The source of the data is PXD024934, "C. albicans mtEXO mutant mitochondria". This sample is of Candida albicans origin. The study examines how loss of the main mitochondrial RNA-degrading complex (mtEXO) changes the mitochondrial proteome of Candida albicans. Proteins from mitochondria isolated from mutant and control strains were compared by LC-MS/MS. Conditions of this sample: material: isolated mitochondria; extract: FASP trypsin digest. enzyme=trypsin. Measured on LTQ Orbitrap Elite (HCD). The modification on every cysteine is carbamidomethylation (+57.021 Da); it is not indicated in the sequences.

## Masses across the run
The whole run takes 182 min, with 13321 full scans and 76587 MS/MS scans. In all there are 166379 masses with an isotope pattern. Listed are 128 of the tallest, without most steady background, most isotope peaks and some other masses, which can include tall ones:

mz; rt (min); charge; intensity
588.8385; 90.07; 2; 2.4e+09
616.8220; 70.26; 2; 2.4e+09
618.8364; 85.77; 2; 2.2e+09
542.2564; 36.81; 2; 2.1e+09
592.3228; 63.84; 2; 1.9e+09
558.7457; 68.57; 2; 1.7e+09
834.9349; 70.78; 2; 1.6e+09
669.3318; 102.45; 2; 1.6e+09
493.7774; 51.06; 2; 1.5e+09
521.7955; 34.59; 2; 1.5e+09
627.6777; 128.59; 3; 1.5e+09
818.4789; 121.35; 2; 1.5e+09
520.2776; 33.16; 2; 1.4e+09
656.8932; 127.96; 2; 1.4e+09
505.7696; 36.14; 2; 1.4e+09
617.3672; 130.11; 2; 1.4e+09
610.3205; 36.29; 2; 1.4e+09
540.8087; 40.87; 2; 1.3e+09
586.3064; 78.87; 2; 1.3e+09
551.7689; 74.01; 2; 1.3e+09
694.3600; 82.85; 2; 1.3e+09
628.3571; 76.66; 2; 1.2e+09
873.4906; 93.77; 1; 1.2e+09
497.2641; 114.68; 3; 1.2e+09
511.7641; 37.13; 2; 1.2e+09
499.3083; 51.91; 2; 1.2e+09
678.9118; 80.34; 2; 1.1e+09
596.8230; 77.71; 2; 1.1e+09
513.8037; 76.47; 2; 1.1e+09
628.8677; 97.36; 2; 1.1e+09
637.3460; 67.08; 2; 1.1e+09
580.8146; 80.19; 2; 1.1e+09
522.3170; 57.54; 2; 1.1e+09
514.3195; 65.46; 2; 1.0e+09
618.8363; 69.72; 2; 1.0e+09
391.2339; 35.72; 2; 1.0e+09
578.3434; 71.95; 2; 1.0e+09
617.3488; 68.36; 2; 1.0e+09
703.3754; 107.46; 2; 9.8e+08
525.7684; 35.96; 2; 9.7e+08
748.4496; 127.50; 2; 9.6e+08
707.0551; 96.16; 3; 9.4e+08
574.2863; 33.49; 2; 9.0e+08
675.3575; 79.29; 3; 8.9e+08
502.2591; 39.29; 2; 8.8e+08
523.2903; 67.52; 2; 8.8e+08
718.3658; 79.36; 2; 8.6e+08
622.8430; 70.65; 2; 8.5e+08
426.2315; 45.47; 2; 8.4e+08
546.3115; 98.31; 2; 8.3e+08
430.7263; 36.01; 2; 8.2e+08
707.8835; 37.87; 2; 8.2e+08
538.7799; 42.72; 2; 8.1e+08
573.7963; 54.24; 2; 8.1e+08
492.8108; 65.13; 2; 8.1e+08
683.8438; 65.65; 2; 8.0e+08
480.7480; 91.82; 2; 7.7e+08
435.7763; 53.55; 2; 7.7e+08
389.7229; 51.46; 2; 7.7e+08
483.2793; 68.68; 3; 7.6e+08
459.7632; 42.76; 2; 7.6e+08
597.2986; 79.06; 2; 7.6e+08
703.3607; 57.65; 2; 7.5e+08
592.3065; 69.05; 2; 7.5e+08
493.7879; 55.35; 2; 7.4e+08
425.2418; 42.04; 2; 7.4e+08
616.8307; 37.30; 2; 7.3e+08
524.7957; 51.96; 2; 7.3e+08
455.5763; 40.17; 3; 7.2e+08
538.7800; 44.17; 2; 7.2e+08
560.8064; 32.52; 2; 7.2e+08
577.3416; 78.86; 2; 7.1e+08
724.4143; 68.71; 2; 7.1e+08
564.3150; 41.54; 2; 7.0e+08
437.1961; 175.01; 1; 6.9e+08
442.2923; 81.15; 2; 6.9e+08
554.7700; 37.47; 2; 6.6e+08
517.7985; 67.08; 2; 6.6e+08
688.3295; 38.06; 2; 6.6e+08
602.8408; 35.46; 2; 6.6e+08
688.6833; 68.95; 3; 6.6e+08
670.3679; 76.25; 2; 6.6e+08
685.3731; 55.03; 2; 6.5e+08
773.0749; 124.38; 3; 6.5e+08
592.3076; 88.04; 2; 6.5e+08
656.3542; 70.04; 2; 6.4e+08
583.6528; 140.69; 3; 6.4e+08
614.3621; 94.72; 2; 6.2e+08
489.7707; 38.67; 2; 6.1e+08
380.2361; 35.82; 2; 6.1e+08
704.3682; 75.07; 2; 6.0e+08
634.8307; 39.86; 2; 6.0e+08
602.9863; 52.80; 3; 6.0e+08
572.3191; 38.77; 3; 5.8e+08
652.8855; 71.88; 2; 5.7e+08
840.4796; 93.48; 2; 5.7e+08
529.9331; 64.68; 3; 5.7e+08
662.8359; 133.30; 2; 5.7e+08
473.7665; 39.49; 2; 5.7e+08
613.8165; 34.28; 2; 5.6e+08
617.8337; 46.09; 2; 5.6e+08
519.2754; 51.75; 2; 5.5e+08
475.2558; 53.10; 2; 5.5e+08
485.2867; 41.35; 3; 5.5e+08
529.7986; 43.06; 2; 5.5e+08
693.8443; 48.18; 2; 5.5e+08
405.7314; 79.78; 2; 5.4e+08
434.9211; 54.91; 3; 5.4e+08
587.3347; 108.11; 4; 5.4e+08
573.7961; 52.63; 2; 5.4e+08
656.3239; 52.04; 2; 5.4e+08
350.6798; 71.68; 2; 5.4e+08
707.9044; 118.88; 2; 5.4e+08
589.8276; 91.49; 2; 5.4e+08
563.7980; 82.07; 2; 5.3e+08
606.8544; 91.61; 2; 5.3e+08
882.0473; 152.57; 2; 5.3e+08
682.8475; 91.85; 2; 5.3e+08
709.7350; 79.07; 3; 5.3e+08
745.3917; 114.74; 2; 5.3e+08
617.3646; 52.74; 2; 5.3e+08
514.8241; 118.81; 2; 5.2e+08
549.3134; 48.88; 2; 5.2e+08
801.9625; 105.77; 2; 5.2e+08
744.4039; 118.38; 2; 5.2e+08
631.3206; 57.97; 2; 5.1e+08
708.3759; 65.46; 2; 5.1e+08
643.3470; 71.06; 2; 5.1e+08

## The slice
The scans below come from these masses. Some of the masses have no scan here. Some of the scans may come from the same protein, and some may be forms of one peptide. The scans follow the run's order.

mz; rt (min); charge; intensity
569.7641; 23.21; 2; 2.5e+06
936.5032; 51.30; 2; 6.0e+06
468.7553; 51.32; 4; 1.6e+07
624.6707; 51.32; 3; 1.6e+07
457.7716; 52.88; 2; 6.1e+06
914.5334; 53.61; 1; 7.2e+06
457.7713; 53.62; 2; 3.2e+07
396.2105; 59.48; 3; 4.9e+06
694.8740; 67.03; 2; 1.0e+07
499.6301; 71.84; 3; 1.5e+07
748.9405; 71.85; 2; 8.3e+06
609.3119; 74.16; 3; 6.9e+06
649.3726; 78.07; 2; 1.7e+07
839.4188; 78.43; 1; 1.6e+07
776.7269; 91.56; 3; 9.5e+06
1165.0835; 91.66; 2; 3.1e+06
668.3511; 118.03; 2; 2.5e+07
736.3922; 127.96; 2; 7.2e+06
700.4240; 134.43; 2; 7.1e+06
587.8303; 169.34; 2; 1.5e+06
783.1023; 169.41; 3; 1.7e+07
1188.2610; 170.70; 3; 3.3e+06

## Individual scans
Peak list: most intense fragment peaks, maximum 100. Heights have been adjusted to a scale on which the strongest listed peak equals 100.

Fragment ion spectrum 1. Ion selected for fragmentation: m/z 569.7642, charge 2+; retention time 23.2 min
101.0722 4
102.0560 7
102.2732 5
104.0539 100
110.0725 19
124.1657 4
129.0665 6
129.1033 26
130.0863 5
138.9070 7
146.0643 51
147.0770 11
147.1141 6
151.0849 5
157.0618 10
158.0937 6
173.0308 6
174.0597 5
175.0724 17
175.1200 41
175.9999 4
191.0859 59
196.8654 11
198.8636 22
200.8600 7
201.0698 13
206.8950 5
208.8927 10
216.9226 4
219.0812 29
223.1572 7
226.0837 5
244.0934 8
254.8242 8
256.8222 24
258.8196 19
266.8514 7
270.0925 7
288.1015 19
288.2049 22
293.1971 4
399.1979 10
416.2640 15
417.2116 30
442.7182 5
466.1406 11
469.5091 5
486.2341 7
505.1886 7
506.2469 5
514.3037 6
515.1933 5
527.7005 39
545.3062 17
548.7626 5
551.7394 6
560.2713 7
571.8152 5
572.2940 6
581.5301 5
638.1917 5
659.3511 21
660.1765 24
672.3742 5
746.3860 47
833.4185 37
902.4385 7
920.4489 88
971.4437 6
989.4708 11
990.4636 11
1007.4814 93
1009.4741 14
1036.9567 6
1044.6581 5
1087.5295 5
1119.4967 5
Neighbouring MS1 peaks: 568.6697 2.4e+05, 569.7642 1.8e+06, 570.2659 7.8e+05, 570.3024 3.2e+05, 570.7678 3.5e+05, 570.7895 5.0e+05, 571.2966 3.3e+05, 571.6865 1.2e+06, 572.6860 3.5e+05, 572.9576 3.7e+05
Fragment ions: 104.05 M immonium; 1007.48 y9; 920.45 y8; 191.09 a2; 746.39 y6; 175.12 y1; 833.42 y7; 417.21 y7++; 219.08 b2; 288.20 y2; 659.35 y5; 288.10 b3-H2O; 175.07 SS internal; 545.31 y4; 416.26 y3; 201.07 b2-H2O; 990.46 y9-NH3; 147.08 SS-CO internal; 989.47 y9-H2O; 157.06 SS-H2O internal; 244.09 NE internal; 902.44 y8-H2O; 102.06 E immonium; 158.09 y1-NH3; 226.08 NE-H2O internal; 101.07 Q immonium
Best match: MSSSSNEQLR
Reliability: 99%
From: Elf1p (ELF1, A0A1D8PTY4)

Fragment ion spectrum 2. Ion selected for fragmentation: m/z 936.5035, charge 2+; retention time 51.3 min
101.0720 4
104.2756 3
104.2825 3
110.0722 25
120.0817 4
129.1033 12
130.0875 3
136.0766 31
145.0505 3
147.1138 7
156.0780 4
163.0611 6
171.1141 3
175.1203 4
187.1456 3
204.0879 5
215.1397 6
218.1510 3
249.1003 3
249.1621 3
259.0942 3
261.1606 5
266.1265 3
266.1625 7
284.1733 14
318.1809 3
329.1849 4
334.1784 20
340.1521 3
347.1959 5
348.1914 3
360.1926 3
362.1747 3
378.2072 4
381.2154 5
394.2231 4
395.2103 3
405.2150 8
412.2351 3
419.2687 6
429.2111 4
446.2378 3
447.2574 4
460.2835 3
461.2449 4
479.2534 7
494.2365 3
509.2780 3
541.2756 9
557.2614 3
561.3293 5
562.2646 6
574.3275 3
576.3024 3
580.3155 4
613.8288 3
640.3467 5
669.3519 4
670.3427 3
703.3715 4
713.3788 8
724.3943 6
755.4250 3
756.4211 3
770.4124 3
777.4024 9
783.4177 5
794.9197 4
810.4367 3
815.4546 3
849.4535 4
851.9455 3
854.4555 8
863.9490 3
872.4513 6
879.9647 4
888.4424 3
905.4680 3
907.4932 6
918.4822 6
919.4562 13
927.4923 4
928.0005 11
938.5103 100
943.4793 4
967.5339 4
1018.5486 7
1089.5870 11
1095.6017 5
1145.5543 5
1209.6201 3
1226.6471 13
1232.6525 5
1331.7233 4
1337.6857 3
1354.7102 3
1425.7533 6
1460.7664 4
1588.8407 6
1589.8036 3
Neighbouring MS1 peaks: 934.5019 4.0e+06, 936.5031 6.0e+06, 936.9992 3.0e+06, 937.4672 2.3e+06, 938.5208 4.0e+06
Fragment ions: 136.08 Y immonium; 110.07 H immonium; 334.18 b3; 284.17 y2; 1226.65 y10; 129.10 y1-H2O; 928.00 prec-NH3++; 1089.59 y9; 541.28 y4; 777.40 y6; 713.38 y12++; 854.46 b8; 405.22 GYIA internal; 1018.55 y8; 147.11 y1; 266.16 y2-H2O; 1588.84 b14; 419.27 a4; 1425.75 y12; 1232.65 b11; 783.42 b7; 1095.60 b10; 640.35 y5; 967.53 b9; 669.35 y11-NH3++; 927.49 prec-H2O++; 1460.77 b13; 794.92 b14++; 101.07 Q immonium; 447.26 b4; 1331.72 b12; 879.96 y15++; 394.22 y3-H2O; 130.09 y1-NH3; 348.19 YIA internal; 171.11 b2; 412.24 y3; 395.21 y3-NH3; 1337.69 y11-NH3; 888.44 y7-NH3; 613.83 y10++; 755.43 a7; 266.13 QH internal; 1209.62 y10-NH3; 1354.71 y11; 905.47 y7; 494.24 QHVE internal
Best match: IGYIAQHALQHVEQHK
Reliability: 99%
From: Elf1p (ELF1, A0A1D8PTY4)

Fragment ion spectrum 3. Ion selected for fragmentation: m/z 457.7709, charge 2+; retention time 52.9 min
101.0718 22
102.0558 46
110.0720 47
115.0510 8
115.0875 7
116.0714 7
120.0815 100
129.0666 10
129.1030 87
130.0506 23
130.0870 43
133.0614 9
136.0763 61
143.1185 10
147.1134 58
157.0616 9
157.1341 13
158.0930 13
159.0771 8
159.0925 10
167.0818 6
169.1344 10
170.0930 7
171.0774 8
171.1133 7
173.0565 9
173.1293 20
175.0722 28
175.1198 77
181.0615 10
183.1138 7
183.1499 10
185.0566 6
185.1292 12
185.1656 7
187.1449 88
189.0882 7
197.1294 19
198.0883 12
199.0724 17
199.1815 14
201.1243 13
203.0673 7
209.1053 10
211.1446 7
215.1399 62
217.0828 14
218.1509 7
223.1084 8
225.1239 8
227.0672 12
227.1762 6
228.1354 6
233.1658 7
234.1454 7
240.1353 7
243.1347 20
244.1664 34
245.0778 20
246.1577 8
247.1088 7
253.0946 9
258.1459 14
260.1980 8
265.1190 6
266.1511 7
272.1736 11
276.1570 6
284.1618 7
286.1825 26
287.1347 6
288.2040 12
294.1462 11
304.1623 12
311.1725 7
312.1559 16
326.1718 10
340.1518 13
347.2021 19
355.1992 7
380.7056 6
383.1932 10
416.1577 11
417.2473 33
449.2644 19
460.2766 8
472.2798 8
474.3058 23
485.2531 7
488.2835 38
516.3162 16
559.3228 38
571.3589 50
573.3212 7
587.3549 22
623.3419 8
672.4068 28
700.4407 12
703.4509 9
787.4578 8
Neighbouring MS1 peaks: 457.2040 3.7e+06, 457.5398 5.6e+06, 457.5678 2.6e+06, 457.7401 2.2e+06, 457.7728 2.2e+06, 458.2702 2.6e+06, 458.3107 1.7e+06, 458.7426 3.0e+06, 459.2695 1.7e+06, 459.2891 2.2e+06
Fragment ions: 175.12 y1; 215.14 a2; 571.36 y5; 102.06 a1; 672.41 y6; 286.18 y5++; 474.31 y4; 243.13 b2; 158.09 y1-NH3; 288.20 y2; 326.17 b3-H2O; 225.12 b2-H2O; 284.16 PSV internal; 266.15 PSV-H2O internal
Best match: ELTPSVIR
Reliability: 98%
From: Elf1p (ELF1, A0A1D8PTY4)

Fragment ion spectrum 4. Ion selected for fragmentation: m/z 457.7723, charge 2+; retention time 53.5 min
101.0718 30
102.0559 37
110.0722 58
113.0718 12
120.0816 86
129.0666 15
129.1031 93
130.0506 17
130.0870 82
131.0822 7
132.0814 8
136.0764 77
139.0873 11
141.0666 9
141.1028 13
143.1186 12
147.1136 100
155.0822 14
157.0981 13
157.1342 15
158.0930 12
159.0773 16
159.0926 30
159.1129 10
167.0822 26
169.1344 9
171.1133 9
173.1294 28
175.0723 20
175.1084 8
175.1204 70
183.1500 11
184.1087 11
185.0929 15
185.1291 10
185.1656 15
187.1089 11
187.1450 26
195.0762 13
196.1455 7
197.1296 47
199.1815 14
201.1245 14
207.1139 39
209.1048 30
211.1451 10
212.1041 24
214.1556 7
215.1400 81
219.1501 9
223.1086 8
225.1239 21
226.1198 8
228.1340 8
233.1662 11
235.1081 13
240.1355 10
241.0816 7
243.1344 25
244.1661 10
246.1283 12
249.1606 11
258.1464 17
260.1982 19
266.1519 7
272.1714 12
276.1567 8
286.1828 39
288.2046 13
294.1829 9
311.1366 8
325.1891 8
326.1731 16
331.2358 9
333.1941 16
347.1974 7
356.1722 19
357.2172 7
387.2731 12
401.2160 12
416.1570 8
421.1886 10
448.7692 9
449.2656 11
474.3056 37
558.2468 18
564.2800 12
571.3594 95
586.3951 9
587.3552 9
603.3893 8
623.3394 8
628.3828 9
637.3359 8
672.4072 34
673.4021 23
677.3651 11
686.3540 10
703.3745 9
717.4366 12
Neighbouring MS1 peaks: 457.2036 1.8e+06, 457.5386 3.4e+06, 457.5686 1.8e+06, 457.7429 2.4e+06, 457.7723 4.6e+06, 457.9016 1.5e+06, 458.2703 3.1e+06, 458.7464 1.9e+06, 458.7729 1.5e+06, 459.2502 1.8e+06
Same precursor as scan 3. Shared peaks include that scan's b2, y1, y2, y4, y5, y5++ and y6.
Fragment ions: 571.36 y5; 215.14 a2; 175.12 y1; 286.18 y5++; 102.06 a1; 474.31 y4; 672.41 y6; 243.13 b2; 225.12 b2-H2O; 326.17 b3-H2O; 288.20 y2; 387.27 y3; 158.09 y1-NH3; 448.77 prec-H2O++
Best match: ELTPSVIR
Reliability: 99%
From: Elf1p (ELF1, A0A1D8PTY4)

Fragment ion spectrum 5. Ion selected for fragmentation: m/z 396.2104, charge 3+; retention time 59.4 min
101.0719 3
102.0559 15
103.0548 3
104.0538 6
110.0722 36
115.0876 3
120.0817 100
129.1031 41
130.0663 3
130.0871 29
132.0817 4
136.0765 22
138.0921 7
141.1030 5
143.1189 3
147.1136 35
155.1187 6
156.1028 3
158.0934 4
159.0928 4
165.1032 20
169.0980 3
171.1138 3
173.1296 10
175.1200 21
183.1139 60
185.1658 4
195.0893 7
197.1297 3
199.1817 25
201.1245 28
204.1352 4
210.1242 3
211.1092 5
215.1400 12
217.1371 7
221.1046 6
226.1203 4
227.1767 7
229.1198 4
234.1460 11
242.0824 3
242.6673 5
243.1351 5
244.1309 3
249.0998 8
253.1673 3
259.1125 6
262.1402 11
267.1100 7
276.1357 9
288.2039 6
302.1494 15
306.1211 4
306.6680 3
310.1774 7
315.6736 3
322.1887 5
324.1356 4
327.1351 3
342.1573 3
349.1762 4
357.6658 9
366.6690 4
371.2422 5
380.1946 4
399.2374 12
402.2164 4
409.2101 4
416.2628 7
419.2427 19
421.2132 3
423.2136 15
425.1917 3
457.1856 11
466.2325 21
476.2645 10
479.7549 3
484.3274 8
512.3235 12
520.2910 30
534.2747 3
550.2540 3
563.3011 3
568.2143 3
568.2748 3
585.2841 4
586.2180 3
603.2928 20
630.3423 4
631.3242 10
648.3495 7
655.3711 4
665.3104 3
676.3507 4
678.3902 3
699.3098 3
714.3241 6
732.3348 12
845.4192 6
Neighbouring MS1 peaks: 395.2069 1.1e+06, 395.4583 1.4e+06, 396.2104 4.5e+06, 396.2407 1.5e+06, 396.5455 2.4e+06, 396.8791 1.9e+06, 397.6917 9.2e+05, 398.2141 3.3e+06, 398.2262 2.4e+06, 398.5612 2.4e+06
Fragment ions: 120.08 F immonium; 129.10 y1-H2O; 110.07 H immonium; 147.11 y1; 130.09 y1-NH3; 201.12 a2; 199.18 LL-CO internal; 466.23 y4; 603.29 y5; 302.15 y5++; 102.06 a1; 423.21 y7++; 215.14 LE-CO internal; 732.33 y6; 457.19 HGFD internal; 262.14 y2; 357.67 y6-H2O++; 249.10 EH-H2O internal; 267.11 EH internal; 195.09 HG internal; 227.18 LL internal; 714.32 y6-H2O; 845.42 y7; 243.14 LE internal; 211.11 b2-H2O; 366.67 y6++; 380.19 LEH internal; 229.12 b2; 409.21 y3; 585.28 y5-H2O; 342.16 HGF internal; 479.75 y8++; 244.13 y2-H2O
Best match: EVLLEHGFDK
Reliability: 99%
From: Elf1p (ELF1, A0A1D8PTY4)

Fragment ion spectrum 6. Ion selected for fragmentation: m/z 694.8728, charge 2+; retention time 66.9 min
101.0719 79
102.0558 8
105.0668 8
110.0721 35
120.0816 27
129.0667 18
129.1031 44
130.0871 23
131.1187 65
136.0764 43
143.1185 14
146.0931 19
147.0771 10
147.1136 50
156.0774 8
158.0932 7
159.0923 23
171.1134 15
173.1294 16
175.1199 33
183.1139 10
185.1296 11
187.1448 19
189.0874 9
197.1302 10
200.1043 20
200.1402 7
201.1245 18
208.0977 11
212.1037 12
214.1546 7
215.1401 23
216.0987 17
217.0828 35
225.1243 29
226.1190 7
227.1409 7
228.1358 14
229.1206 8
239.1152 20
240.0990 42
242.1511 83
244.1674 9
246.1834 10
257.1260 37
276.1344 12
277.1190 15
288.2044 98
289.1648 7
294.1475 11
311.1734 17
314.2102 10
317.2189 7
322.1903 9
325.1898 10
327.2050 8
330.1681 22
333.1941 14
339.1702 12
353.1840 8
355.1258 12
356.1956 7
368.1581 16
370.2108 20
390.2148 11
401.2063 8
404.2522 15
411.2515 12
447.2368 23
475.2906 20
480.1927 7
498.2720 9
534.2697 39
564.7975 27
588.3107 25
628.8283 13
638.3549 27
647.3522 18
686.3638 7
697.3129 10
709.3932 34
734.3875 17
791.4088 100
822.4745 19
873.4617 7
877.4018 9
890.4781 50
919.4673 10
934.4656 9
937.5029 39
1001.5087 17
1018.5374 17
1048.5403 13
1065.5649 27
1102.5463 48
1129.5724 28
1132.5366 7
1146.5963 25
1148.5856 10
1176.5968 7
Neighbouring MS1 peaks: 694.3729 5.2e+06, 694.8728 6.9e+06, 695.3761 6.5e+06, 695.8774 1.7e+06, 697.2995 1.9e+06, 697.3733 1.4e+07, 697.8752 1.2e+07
Fragment ions: 791.41 y8; 242.15 b2; 101.07 Q immonium; 890.48 y9; 147.11 y1; 129.10 y1-H2O; 534.27 y5; 225.12 b2-NH3; 1129.57 y11-NH3; 564.80 y11-H2O++; 1146.60 y11; 159.09 W immonium; 130.09 y1-NH3; 447.24 y4; 370.21 b3; 647.35 y6; 1018.54 y10; 734.39 y7; 1001.51 y10-NH3; 333.19 y2; 628.83 y12-H2O++; 390.21 y3; 498.27 b4; 353.18 b3-NH3; 356.20 QQV internal; 214.15 a2
Best match: LQQQVGSLSGGWK isolated at M+1
Reliability: 99%
From: Elf1p (ELF1, A0A1D8PTY4)

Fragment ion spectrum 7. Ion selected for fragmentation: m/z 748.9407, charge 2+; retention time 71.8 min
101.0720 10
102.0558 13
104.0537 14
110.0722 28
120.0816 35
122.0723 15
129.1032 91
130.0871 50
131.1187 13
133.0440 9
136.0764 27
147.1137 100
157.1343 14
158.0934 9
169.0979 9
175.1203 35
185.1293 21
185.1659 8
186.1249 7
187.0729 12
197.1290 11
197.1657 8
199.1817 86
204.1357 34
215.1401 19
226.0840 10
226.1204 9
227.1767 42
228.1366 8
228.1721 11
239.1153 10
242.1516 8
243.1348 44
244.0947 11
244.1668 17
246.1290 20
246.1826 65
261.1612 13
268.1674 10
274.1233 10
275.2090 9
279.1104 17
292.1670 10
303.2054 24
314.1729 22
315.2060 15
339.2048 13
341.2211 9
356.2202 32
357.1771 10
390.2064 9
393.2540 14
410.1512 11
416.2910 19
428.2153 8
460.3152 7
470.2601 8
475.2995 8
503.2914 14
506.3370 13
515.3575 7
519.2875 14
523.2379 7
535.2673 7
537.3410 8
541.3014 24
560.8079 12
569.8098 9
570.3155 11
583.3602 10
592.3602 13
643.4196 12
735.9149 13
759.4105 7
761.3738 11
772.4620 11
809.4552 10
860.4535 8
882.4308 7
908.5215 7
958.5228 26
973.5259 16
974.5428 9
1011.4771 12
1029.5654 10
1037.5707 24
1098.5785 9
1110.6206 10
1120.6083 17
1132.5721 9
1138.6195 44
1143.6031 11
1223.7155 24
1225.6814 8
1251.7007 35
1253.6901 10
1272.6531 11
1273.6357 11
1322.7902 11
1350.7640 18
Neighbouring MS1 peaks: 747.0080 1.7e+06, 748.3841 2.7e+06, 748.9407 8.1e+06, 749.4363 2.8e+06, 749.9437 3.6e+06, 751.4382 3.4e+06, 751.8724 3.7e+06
Fragment ions: 147.11 y1; 129.10 y1-H2O; 246.18 y2; 130.09 y1-NH3; 1138.62 b10; 1251.70 b11; 1037.57 b9; 314.17 b3; 185.13 b2; 1350.76 b12; 1120.61 b10-H2O; 157.13 a2; 519.29 b9++; 102.06 E immonium; 592.36 y10++; 560.81 b10-H2O++; 570.32 b10++ iso1; 228.17 y2-H2O; 809.46 b7; 583.36 b5; 1110.62 a10; 569.81 b10++; 460.32 y4; 908.52 b8
Best match: IAEIRPEVETIVK
Reliability: 99%
From: Elf1p (ELF1, A0A1D8PTY4)
Looks chimeric with: IIENAGEEGAVIVGK (2+, m/z 749.91): 204.14 y2; 227.18 b2; 303.21 y3; 356.22 b3; 416.29 y4; 470.26 b4; 515.36 y5; 541.30 b5; 643.42 y7; 772.46 y8; 958.52 y10; 1029.57 y11; 1143.60 y12; 1272.65 y13

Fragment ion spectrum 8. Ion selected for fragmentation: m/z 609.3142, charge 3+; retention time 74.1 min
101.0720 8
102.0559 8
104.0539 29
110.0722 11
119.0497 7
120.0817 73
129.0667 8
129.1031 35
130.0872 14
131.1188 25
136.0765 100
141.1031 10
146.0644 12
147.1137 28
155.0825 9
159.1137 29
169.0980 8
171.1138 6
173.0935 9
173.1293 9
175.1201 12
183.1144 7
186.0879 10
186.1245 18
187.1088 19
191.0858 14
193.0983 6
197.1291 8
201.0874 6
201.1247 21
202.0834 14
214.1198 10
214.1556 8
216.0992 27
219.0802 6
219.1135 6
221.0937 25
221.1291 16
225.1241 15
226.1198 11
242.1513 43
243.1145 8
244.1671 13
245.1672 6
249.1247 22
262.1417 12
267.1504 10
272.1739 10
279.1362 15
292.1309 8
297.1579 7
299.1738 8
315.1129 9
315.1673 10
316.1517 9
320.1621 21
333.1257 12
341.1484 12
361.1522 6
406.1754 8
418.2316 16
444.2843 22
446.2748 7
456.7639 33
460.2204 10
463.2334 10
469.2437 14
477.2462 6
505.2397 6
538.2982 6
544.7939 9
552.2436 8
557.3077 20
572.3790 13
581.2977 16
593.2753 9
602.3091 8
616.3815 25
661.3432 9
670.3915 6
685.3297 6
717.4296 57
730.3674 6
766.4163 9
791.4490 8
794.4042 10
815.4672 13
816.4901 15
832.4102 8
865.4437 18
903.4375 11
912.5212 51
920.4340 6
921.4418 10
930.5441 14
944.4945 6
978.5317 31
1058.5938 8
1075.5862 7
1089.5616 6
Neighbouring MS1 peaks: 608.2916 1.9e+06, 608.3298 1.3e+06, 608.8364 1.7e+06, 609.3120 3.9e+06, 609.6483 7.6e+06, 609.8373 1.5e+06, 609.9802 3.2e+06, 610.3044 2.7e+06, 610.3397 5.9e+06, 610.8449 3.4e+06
Fragment ions: 136.08 Y immonium; 120.08 F immonium; 912.52 y9; 129.10 y1-H2O; 456.76 y9++; 104.05 M immonium; 147.11 y1; 444.28 y4; 320.16 TFA internal; 469.24 PGADK internal; 130.09 y1-NH3; 191.09 a2; 572.38 y5; 815.47 y8; 341.15 PGAD internal; 333.13 b3; 226.12 PGA internal; 315.17 NVT internal; 315.11 b3-H2O; 297.16 NVT-H2O internal; 1075.59 y10; 538.30 y10++; 219.08 b2
Best match: MSNVTFAYPGADKPSLK
Reliability: 99%
From: Elf1p (ELF1, A0A1D8PTY4)

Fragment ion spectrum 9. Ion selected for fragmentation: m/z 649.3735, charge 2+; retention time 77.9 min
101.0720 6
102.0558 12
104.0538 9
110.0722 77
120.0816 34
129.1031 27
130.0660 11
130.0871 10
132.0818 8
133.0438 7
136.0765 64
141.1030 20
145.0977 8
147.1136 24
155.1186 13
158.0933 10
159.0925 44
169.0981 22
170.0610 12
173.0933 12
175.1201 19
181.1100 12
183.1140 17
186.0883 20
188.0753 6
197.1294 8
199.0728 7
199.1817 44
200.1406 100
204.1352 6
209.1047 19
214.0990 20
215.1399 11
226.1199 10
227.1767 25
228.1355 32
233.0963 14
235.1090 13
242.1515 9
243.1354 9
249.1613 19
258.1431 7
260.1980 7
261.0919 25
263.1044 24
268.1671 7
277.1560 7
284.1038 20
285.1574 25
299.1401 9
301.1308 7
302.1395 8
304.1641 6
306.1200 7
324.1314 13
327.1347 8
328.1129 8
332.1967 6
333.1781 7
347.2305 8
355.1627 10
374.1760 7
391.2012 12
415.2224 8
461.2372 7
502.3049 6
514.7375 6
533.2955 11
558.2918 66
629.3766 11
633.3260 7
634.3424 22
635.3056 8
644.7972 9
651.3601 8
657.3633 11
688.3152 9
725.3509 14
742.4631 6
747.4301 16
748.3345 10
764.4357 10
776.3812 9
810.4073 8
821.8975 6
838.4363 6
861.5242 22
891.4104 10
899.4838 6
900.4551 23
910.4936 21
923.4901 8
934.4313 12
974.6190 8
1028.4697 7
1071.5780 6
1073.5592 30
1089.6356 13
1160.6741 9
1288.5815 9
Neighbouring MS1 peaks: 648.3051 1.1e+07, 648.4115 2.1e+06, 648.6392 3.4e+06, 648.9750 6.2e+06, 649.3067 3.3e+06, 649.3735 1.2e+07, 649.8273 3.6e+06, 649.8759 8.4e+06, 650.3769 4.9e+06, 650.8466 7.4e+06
Fragment ions: 558.29 y5; 199.18 a2; 129.10 y1-H2O; 227.18 b2; 147.11 y1; 102.06 E immonium; 657.36 y6; 130.09 y1-NH3; 333.18 y3; 461.24 y4; 1071.58 y10; 204.14 y2; 101.07 Q immonium; 899.48 y8
Best match: LLTAELVPQEGK
Reliability: 90%
From: Elf1p (ELF1, A0A1D8PTY4)
Looks chimeric with: WNPAVSPYHDLTEEER (3+, m/z 648.31): 175.12 y1; 301.13 b2; 304.16 y2; 776.38 y6; 891.41 y7; 1028.47 y8; 1288.58 y10

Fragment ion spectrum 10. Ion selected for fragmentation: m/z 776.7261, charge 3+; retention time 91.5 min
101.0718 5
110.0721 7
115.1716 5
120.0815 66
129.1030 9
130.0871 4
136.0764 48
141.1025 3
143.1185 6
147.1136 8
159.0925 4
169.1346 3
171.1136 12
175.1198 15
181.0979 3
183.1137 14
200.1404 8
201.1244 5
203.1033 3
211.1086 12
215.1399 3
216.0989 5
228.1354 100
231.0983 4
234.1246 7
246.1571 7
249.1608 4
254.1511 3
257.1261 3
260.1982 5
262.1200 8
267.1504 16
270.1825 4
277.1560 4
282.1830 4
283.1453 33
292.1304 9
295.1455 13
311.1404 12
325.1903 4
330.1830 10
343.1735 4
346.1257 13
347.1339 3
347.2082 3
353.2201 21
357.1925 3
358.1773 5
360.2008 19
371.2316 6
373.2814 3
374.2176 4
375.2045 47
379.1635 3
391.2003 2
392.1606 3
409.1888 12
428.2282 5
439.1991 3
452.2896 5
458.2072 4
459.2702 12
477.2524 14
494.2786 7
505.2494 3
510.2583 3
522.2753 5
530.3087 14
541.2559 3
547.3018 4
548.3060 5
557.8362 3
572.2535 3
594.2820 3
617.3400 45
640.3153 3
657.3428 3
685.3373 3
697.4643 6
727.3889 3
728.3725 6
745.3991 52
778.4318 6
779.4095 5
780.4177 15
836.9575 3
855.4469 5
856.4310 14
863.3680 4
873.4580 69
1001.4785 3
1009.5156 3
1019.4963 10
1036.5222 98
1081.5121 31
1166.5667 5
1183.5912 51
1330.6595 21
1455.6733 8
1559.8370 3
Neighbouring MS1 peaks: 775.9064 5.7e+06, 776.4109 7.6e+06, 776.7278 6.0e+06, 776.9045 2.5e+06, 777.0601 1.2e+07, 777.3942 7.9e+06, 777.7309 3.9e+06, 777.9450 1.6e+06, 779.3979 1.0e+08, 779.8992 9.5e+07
Fragment ions: 120.08 F immonium; 136.08 Y immonium; 283.15 a2; 780.42 y13++; 311.14 b2; 129.10 y1-H2O; 147.11 y1; 110.07 H immonium; 697.46 y6; 101.07 Q immonium; 260.20 y2; 130.09 y1-NH3; 1009.52 y17++; 1559.84 y13; 373.28 y3; 836.96 y14++
Best match: FYTEDIPDEQHQQPVQLLK
Reliability: 90%
From: Elf1p (ELF1, A0A1D8PTY4)

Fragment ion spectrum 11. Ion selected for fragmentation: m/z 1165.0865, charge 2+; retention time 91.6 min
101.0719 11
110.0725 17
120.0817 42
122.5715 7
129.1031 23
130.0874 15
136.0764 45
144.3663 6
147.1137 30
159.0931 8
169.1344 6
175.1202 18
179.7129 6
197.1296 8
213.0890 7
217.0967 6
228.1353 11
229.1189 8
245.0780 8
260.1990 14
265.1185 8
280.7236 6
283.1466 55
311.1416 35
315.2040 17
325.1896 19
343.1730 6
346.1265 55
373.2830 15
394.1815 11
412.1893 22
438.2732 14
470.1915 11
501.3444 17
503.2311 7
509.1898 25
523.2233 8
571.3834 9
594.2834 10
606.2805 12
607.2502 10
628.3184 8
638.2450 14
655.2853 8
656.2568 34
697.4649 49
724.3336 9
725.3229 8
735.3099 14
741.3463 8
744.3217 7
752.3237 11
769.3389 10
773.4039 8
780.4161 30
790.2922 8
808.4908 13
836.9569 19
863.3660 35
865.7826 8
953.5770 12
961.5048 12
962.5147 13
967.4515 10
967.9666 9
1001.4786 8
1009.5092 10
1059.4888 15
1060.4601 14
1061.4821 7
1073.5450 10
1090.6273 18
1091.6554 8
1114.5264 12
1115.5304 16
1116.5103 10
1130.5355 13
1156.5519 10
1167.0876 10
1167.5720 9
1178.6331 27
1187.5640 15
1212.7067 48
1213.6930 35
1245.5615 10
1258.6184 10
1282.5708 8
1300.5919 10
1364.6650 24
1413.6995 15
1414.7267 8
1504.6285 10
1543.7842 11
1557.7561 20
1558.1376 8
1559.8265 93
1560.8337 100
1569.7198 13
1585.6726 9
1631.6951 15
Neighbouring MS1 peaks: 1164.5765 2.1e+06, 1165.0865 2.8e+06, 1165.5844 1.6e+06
Fragment ions: 1560.83 y13 iso1; 1559.83 y13; 283.15 a2; 346.13 TED internal; 697.46 y6; 136.08 Y immonium; 120.08 F immonium; 311.14 b2; 656.26 b5; 780.42 y13++; 147.11 y1; 509.19 YTED internal; 129.10 y1-H2O; 412.19 b3; 325.19 QPV internal; 836.96 y14++; 1090.63 y9; 501.34 y4; 110.07 H immonium; 130.09 y1-NH3; 373.28 y3; 1631.70 b13; 735.31 PDEQHQ internal; 638.25 b5-H2O; 438.27 PVQL internal; 260.20 y2; 808.49 y7-NH3; 953.58 y8; 752.32 b12++; 470.19 PDEQ internal; 394.18 b3-H2O; 101.07 Q immonium; 769.34 b6; 607.25 PDEQH internal; 1009.51 y17++; 523.22 b4-H2O; 741.35 a6
Best match: FYTEDIPDEQHQQPVQLLK isolated at M+1
Reliability: 99%
From: Elf1p (ELF1, A0A1D8PTY4)

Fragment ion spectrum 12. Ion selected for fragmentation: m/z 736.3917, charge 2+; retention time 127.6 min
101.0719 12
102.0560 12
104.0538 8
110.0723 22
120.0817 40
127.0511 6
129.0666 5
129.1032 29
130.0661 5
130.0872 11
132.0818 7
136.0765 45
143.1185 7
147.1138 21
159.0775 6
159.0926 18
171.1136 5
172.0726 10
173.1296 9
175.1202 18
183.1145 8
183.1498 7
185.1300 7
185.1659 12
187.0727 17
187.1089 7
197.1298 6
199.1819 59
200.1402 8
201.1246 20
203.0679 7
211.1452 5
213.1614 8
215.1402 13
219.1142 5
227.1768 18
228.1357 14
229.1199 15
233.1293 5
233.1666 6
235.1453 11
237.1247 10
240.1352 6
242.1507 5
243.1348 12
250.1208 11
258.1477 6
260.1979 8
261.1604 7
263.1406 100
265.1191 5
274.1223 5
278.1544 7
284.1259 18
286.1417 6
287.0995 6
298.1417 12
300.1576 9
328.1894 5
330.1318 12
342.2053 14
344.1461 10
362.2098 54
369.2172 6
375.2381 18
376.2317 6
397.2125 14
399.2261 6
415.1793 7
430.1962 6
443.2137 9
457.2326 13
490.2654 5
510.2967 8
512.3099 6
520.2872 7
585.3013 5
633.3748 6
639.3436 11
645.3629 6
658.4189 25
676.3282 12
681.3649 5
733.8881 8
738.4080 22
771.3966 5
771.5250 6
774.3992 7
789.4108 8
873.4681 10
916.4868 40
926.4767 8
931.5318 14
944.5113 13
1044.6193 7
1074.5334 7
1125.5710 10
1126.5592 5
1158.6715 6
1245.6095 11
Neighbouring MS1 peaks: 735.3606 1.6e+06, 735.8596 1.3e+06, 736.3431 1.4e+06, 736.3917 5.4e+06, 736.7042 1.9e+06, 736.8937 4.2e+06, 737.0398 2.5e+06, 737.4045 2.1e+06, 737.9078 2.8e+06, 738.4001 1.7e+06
Fragment ions: 199.18 a2; 916.49 y8; 129.10 y1-H2O; 147.11 y1; 227.18 b2; 342.21 b3; 457.23 b4; 102.06 E immonium; 130.09 y1-NH3; 1245.61 y11; 104.05 M immonium; 278.15 y2; 520.29 y4; 633.37 y5
Best match: LIDDVPADILEMK
Reliability: 95%
From: Elf1p (ELF1, A0A1D8PTY4)

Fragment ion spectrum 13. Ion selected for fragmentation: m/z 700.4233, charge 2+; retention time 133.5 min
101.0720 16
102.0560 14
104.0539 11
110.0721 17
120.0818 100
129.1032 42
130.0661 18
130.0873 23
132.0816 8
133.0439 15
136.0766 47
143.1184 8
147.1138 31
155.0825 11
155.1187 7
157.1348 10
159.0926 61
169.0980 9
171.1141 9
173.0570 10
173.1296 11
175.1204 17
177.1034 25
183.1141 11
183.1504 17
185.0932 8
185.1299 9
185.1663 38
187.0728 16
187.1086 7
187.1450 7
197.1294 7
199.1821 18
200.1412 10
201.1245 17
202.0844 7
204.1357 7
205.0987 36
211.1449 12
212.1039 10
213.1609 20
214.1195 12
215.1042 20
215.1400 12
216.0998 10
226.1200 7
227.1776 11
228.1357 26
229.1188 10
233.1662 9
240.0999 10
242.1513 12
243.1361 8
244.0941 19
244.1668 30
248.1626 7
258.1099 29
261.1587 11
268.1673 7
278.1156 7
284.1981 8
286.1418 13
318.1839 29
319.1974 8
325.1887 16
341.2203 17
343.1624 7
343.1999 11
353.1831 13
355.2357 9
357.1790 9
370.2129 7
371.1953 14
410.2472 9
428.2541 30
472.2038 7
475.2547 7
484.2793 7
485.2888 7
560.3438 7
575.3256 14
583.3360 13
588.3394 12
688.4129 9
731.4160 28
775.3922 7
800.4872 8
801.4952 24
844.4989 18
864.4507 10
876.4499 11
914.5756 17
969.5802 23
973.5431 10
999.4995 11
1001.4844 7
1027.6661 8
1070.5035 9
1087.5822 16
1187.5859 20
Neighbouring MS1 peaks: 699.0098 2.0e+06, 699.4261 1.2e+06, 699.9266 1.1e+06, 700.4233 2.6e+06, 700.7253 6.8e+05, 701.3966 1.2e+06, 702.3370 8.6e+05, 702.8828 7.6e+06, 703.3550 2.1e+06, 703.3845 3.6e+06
Fragment ions: 129.10 y1-H2O; 147.11 y1; 258.11 b3; 801.50 y7; 130.09 y1-NH3; 914.58 y8; 101.07 Q immonium; 187.07 b2; 102.06 a1; 371.20 b4; 353.18 b4-H2O; 343.20 a4; 240.10 b3-H2O; 688.41 y6; 1027.67 y9; 319.20 y3; 560.34 y5; 248.16 y2; 484.28 b5
Best match: EGALLIIQQLATK isolated at M+2
Reliability: 90%
From: Elf1p (ELF1, A0A1D8PTY4)

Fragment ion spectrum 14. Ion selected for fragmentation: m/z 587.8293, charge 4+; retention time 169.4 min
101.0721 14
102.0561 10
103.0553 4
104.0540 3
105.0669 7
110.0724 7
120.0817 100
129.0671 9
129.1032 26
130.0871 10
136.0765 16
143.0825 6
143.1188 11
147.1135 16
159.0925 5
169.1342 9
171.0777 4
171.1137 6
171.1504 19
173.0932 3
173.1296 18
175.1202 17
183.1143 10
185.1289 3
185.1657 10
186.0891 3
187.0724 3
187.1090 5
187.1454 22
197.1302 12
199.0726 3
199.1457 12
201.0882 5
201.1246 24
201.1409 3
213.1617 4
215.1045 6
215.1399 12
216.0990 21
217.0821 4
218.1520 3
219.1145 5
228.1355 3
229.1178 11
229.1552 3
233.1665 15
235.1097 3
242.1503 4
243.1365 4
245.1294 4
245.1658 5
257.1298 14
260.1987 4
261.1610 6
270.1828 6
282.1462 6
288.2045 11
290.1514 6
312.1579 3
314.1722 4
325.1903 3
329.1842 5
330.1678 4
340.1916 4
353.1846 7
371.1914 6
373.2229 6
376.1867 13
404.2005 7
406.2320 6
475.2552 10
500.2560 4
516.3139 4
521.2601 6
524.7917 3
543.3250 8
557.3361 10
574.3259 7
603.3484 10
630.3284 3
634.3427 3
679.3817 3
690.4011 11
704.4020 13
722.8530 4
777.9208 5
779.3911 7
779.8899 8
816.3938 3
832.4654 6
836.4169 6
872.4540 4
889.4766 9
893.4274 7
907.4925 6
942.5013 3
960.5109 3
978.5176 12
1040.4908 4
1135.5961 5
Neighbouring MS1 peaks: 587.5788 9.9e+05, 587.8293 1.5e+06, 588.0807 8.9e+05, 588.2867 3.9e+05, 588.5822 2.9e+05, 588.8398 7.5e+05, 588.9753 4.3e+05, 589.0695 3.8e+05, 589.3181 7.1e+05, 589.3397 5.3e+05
Fragment ions: 120.08 F immonium; 129.10 y1-H2O; 201.12 y2-NH3; 147.11 y1; 233.17 a2; 376.19 b3; 557.34 y5; 130.09 y1-NH3; 102.06 E immonium; 475.26 b4; 574.33 b5; 373.22 FKP internal; 261.16 b2; 1135.60 y10; 314.17 DVV internal; 330.17 LTD internal; 218.15 y2; 312.16 LTD-H2O internal; 524.79 y9++
Best match: FIDVVPVLTDLSTDFKPELAK isolated at M+1
Reliability: 85%
From: Elf1p (ELF1, A0A1D8PTY4)

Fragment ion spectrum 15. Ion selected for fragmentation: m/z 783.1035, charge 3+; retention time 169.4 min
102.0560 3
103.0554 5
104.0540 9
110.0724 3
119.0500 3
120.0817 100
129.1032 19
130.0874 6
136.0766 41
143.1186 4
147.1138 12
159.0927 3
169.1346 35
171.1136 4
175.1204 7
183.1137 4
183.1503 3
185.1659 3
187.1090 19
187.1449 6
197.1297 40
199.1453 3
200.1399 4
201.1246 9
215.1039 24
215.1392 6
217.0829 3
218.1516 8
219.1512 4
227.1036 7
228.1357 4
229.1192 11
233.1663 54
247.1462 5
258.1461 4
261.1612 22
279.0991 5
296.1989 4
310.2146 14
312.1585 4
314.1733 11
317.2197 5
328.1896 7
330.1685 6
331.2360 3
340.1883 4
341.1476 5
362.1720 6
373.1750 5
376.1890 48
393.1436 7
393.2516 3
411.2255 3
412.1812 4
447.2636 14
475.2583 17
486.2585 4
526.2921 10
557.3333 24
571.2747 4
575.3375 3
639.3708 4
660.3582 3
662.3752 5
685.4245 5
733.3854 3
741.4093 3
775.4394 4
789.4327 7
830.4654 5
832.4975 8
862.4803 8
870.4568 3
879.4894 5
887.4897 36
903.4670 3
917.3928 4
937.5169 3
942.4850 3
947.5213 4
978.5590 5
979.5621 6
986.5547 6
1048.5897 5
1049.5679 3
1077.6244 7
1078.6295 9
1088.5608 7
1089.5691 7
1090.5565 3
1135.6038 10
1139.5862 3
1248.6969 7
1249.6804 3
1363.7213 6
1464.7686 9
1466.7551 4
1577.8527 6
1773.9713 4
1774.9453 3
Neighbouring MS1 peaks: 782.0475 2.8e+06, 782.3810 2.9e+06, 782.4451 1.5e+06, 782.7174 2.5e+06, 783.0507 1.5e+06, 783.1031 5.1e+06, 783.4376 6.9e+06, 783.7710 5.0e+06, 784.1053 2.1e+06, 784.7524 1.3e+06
Fragment ions: 120.08 F immonium; 233.17 a2; 376.19 b3; 197.13 VP internal; 887.49 y16++; 169.13 VP-CO internal; 557.33 y5; 215.10 DV internal; 261.16 b2; 187.11 DV-CO internal; 129.10 y1-H2O; 475.26 b4; 447.26 a4; 310.21 PVL internal; 147.11 y1; 314.17 DVV internal; 229.12 ID internal; 1135.60 y10; 526.29 PVLTD internal; 1464.77 y13; 201.12 y2-NH3; 218.15 y2; 832.50 y7; 227.10 PE internal; 328.19 IDV internal; 1248.70 y11; 789.43 y14++; 330.17 LTD internal; 187.14 LT-CO internal; 1363.72 y12; 130.09 y1-NH3; 986.55 y18++; 215.14 LT internal; 1577.85 y14; 685.42 y6; 200.14 y2-H2O; 340.19 PEL internal; 1773.97 y16; 296.20 VVP internal; 947.52 y8; 639.37 PVLTDL internal; 312.16 LTD-H2O internal; 217.08 TD internal; 199.15 VV internal; 411.23 DVVP internal; 331.24 y3; 102.06 E immonium
Best match: FIDVVPVLTDLSTDFKPELAK
Reliability: 99%
From: Elf1p (ELF1, A0A1D8PTY4)

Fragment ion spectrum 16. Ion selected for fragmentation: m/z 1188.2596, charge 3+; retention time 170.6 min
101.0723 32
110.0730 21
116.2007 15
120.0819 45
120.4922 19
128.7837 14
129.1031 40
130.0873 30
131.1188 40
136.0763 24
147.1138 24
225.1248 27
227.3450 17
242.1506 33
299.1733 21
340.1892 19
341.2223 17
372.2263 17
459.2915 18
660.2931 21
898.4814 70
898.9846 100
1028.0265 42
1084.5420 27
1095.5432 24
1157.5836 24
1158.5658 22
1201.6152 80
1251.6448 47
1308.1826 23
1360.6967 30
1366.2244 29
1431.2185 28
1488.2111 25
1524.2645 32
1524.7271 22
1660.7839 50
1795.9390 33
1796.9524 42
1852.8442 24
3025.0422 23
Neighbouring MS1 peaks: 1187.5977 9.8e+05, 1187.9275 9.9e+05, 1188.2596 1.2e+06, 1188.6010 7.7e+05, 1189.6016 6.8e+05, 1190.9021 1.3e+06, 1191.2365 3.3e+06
Fragment ions: 898.98 y16++; 1660.78 y31++; 1251.64 y23++; 120.08 F immonium; 1796.95 y16; 129.10 y1-H2O; 242.15 b2; 101.07 Q immonium; 1524.26 y28++; 130.09 y1-NH3; 1431.22 y26++; 225.12 b2-NH3; 147.11 y1; 1308.18 y24++; 299.17 b3; 340.19 PEL internal; 459.29 y4
Best match: LQGSEADMDLVSFIGSDPELAN(deam)VGREEIEQALK isolated at M+1
Reliability: 80%
Close rivals: LQGSEADMDLVSFIGSDPELANVGREEIEQALK isolated at M+2 - 5%
The extra dalton could be deamidation or an isotope peak.
From: Elf1p (ELF1, A0A1D8PTY4)

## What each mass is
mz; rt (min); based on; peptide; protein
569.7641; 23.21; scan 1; MSSSSNEQLR; ELF1
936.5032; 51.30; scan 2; IGYIAQHALQHVEQHK; ELF1
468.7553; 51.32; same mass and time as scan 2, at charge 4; IGYIAQHALQHVEQHK; ELF1
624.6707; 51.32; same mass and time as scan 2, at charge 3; IGYIAQHALQHVEQHK; ELF1
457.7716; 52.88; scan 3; ELTPSVIR; ELF1
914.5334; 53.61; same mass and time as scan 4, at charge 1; ELTPSVIR; ELF1
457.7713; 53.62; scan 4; ELTPSVIR; ELF1
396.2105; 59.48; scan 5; EVLLEHGFDK; ELF1
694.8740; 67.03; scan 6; LQQQVGSLSGGWK isolated at M+1; ELF1
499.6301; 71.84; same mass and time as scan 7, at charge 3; IAEIRPEVETIVK; ELF1
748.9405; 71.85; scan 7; IAEIRPEVETIVK; ELF1
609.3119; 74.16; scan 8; MSNVTFAYPGADKPSLK; ELF1
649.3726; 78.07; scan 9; LLTAELVPQEGK; ELF1
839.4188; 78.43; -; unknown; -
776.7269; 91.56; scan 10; FYTEDIPDEQHQQPVQLLK; ELF1
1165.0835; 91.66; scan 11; FYTEDIPDEQHQQPVQLLK isolated at M+1; ELF1
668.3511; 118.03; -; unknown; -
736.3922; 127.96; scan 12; LIDDVPADILEMK; ELF1
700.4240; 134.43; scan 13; EGALLIIQQLATK isolated at M+2; ELF1
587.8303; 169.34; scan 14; FIDVVPVLTDLSTDFKPELAK isolated at M+1; ELF1
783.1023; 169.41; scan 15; FIDVVPVLTDLSTDFKPELAK; ELF1
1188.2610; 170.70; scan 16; LQGSEADMDLVSFIGSDPELAN(deam)VGREEIEQALK isolated at M+1 (uncertain); ELF1

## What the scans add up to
- Scans 1, 2, 3, 4, 5, 6, 7, 8, 9, 10, 11, 12, 13, 14, 15 and 16: 13 peptides of Elf1p (ELF1, A0A1D8PTY4). These scans cover residues 156-168, 202-214, 294-327, 396-405, 482-500, 635-667, 676-688, 809-825, 853-864, 873-888, 972-981 and 1000-1007 of its 1195 residues.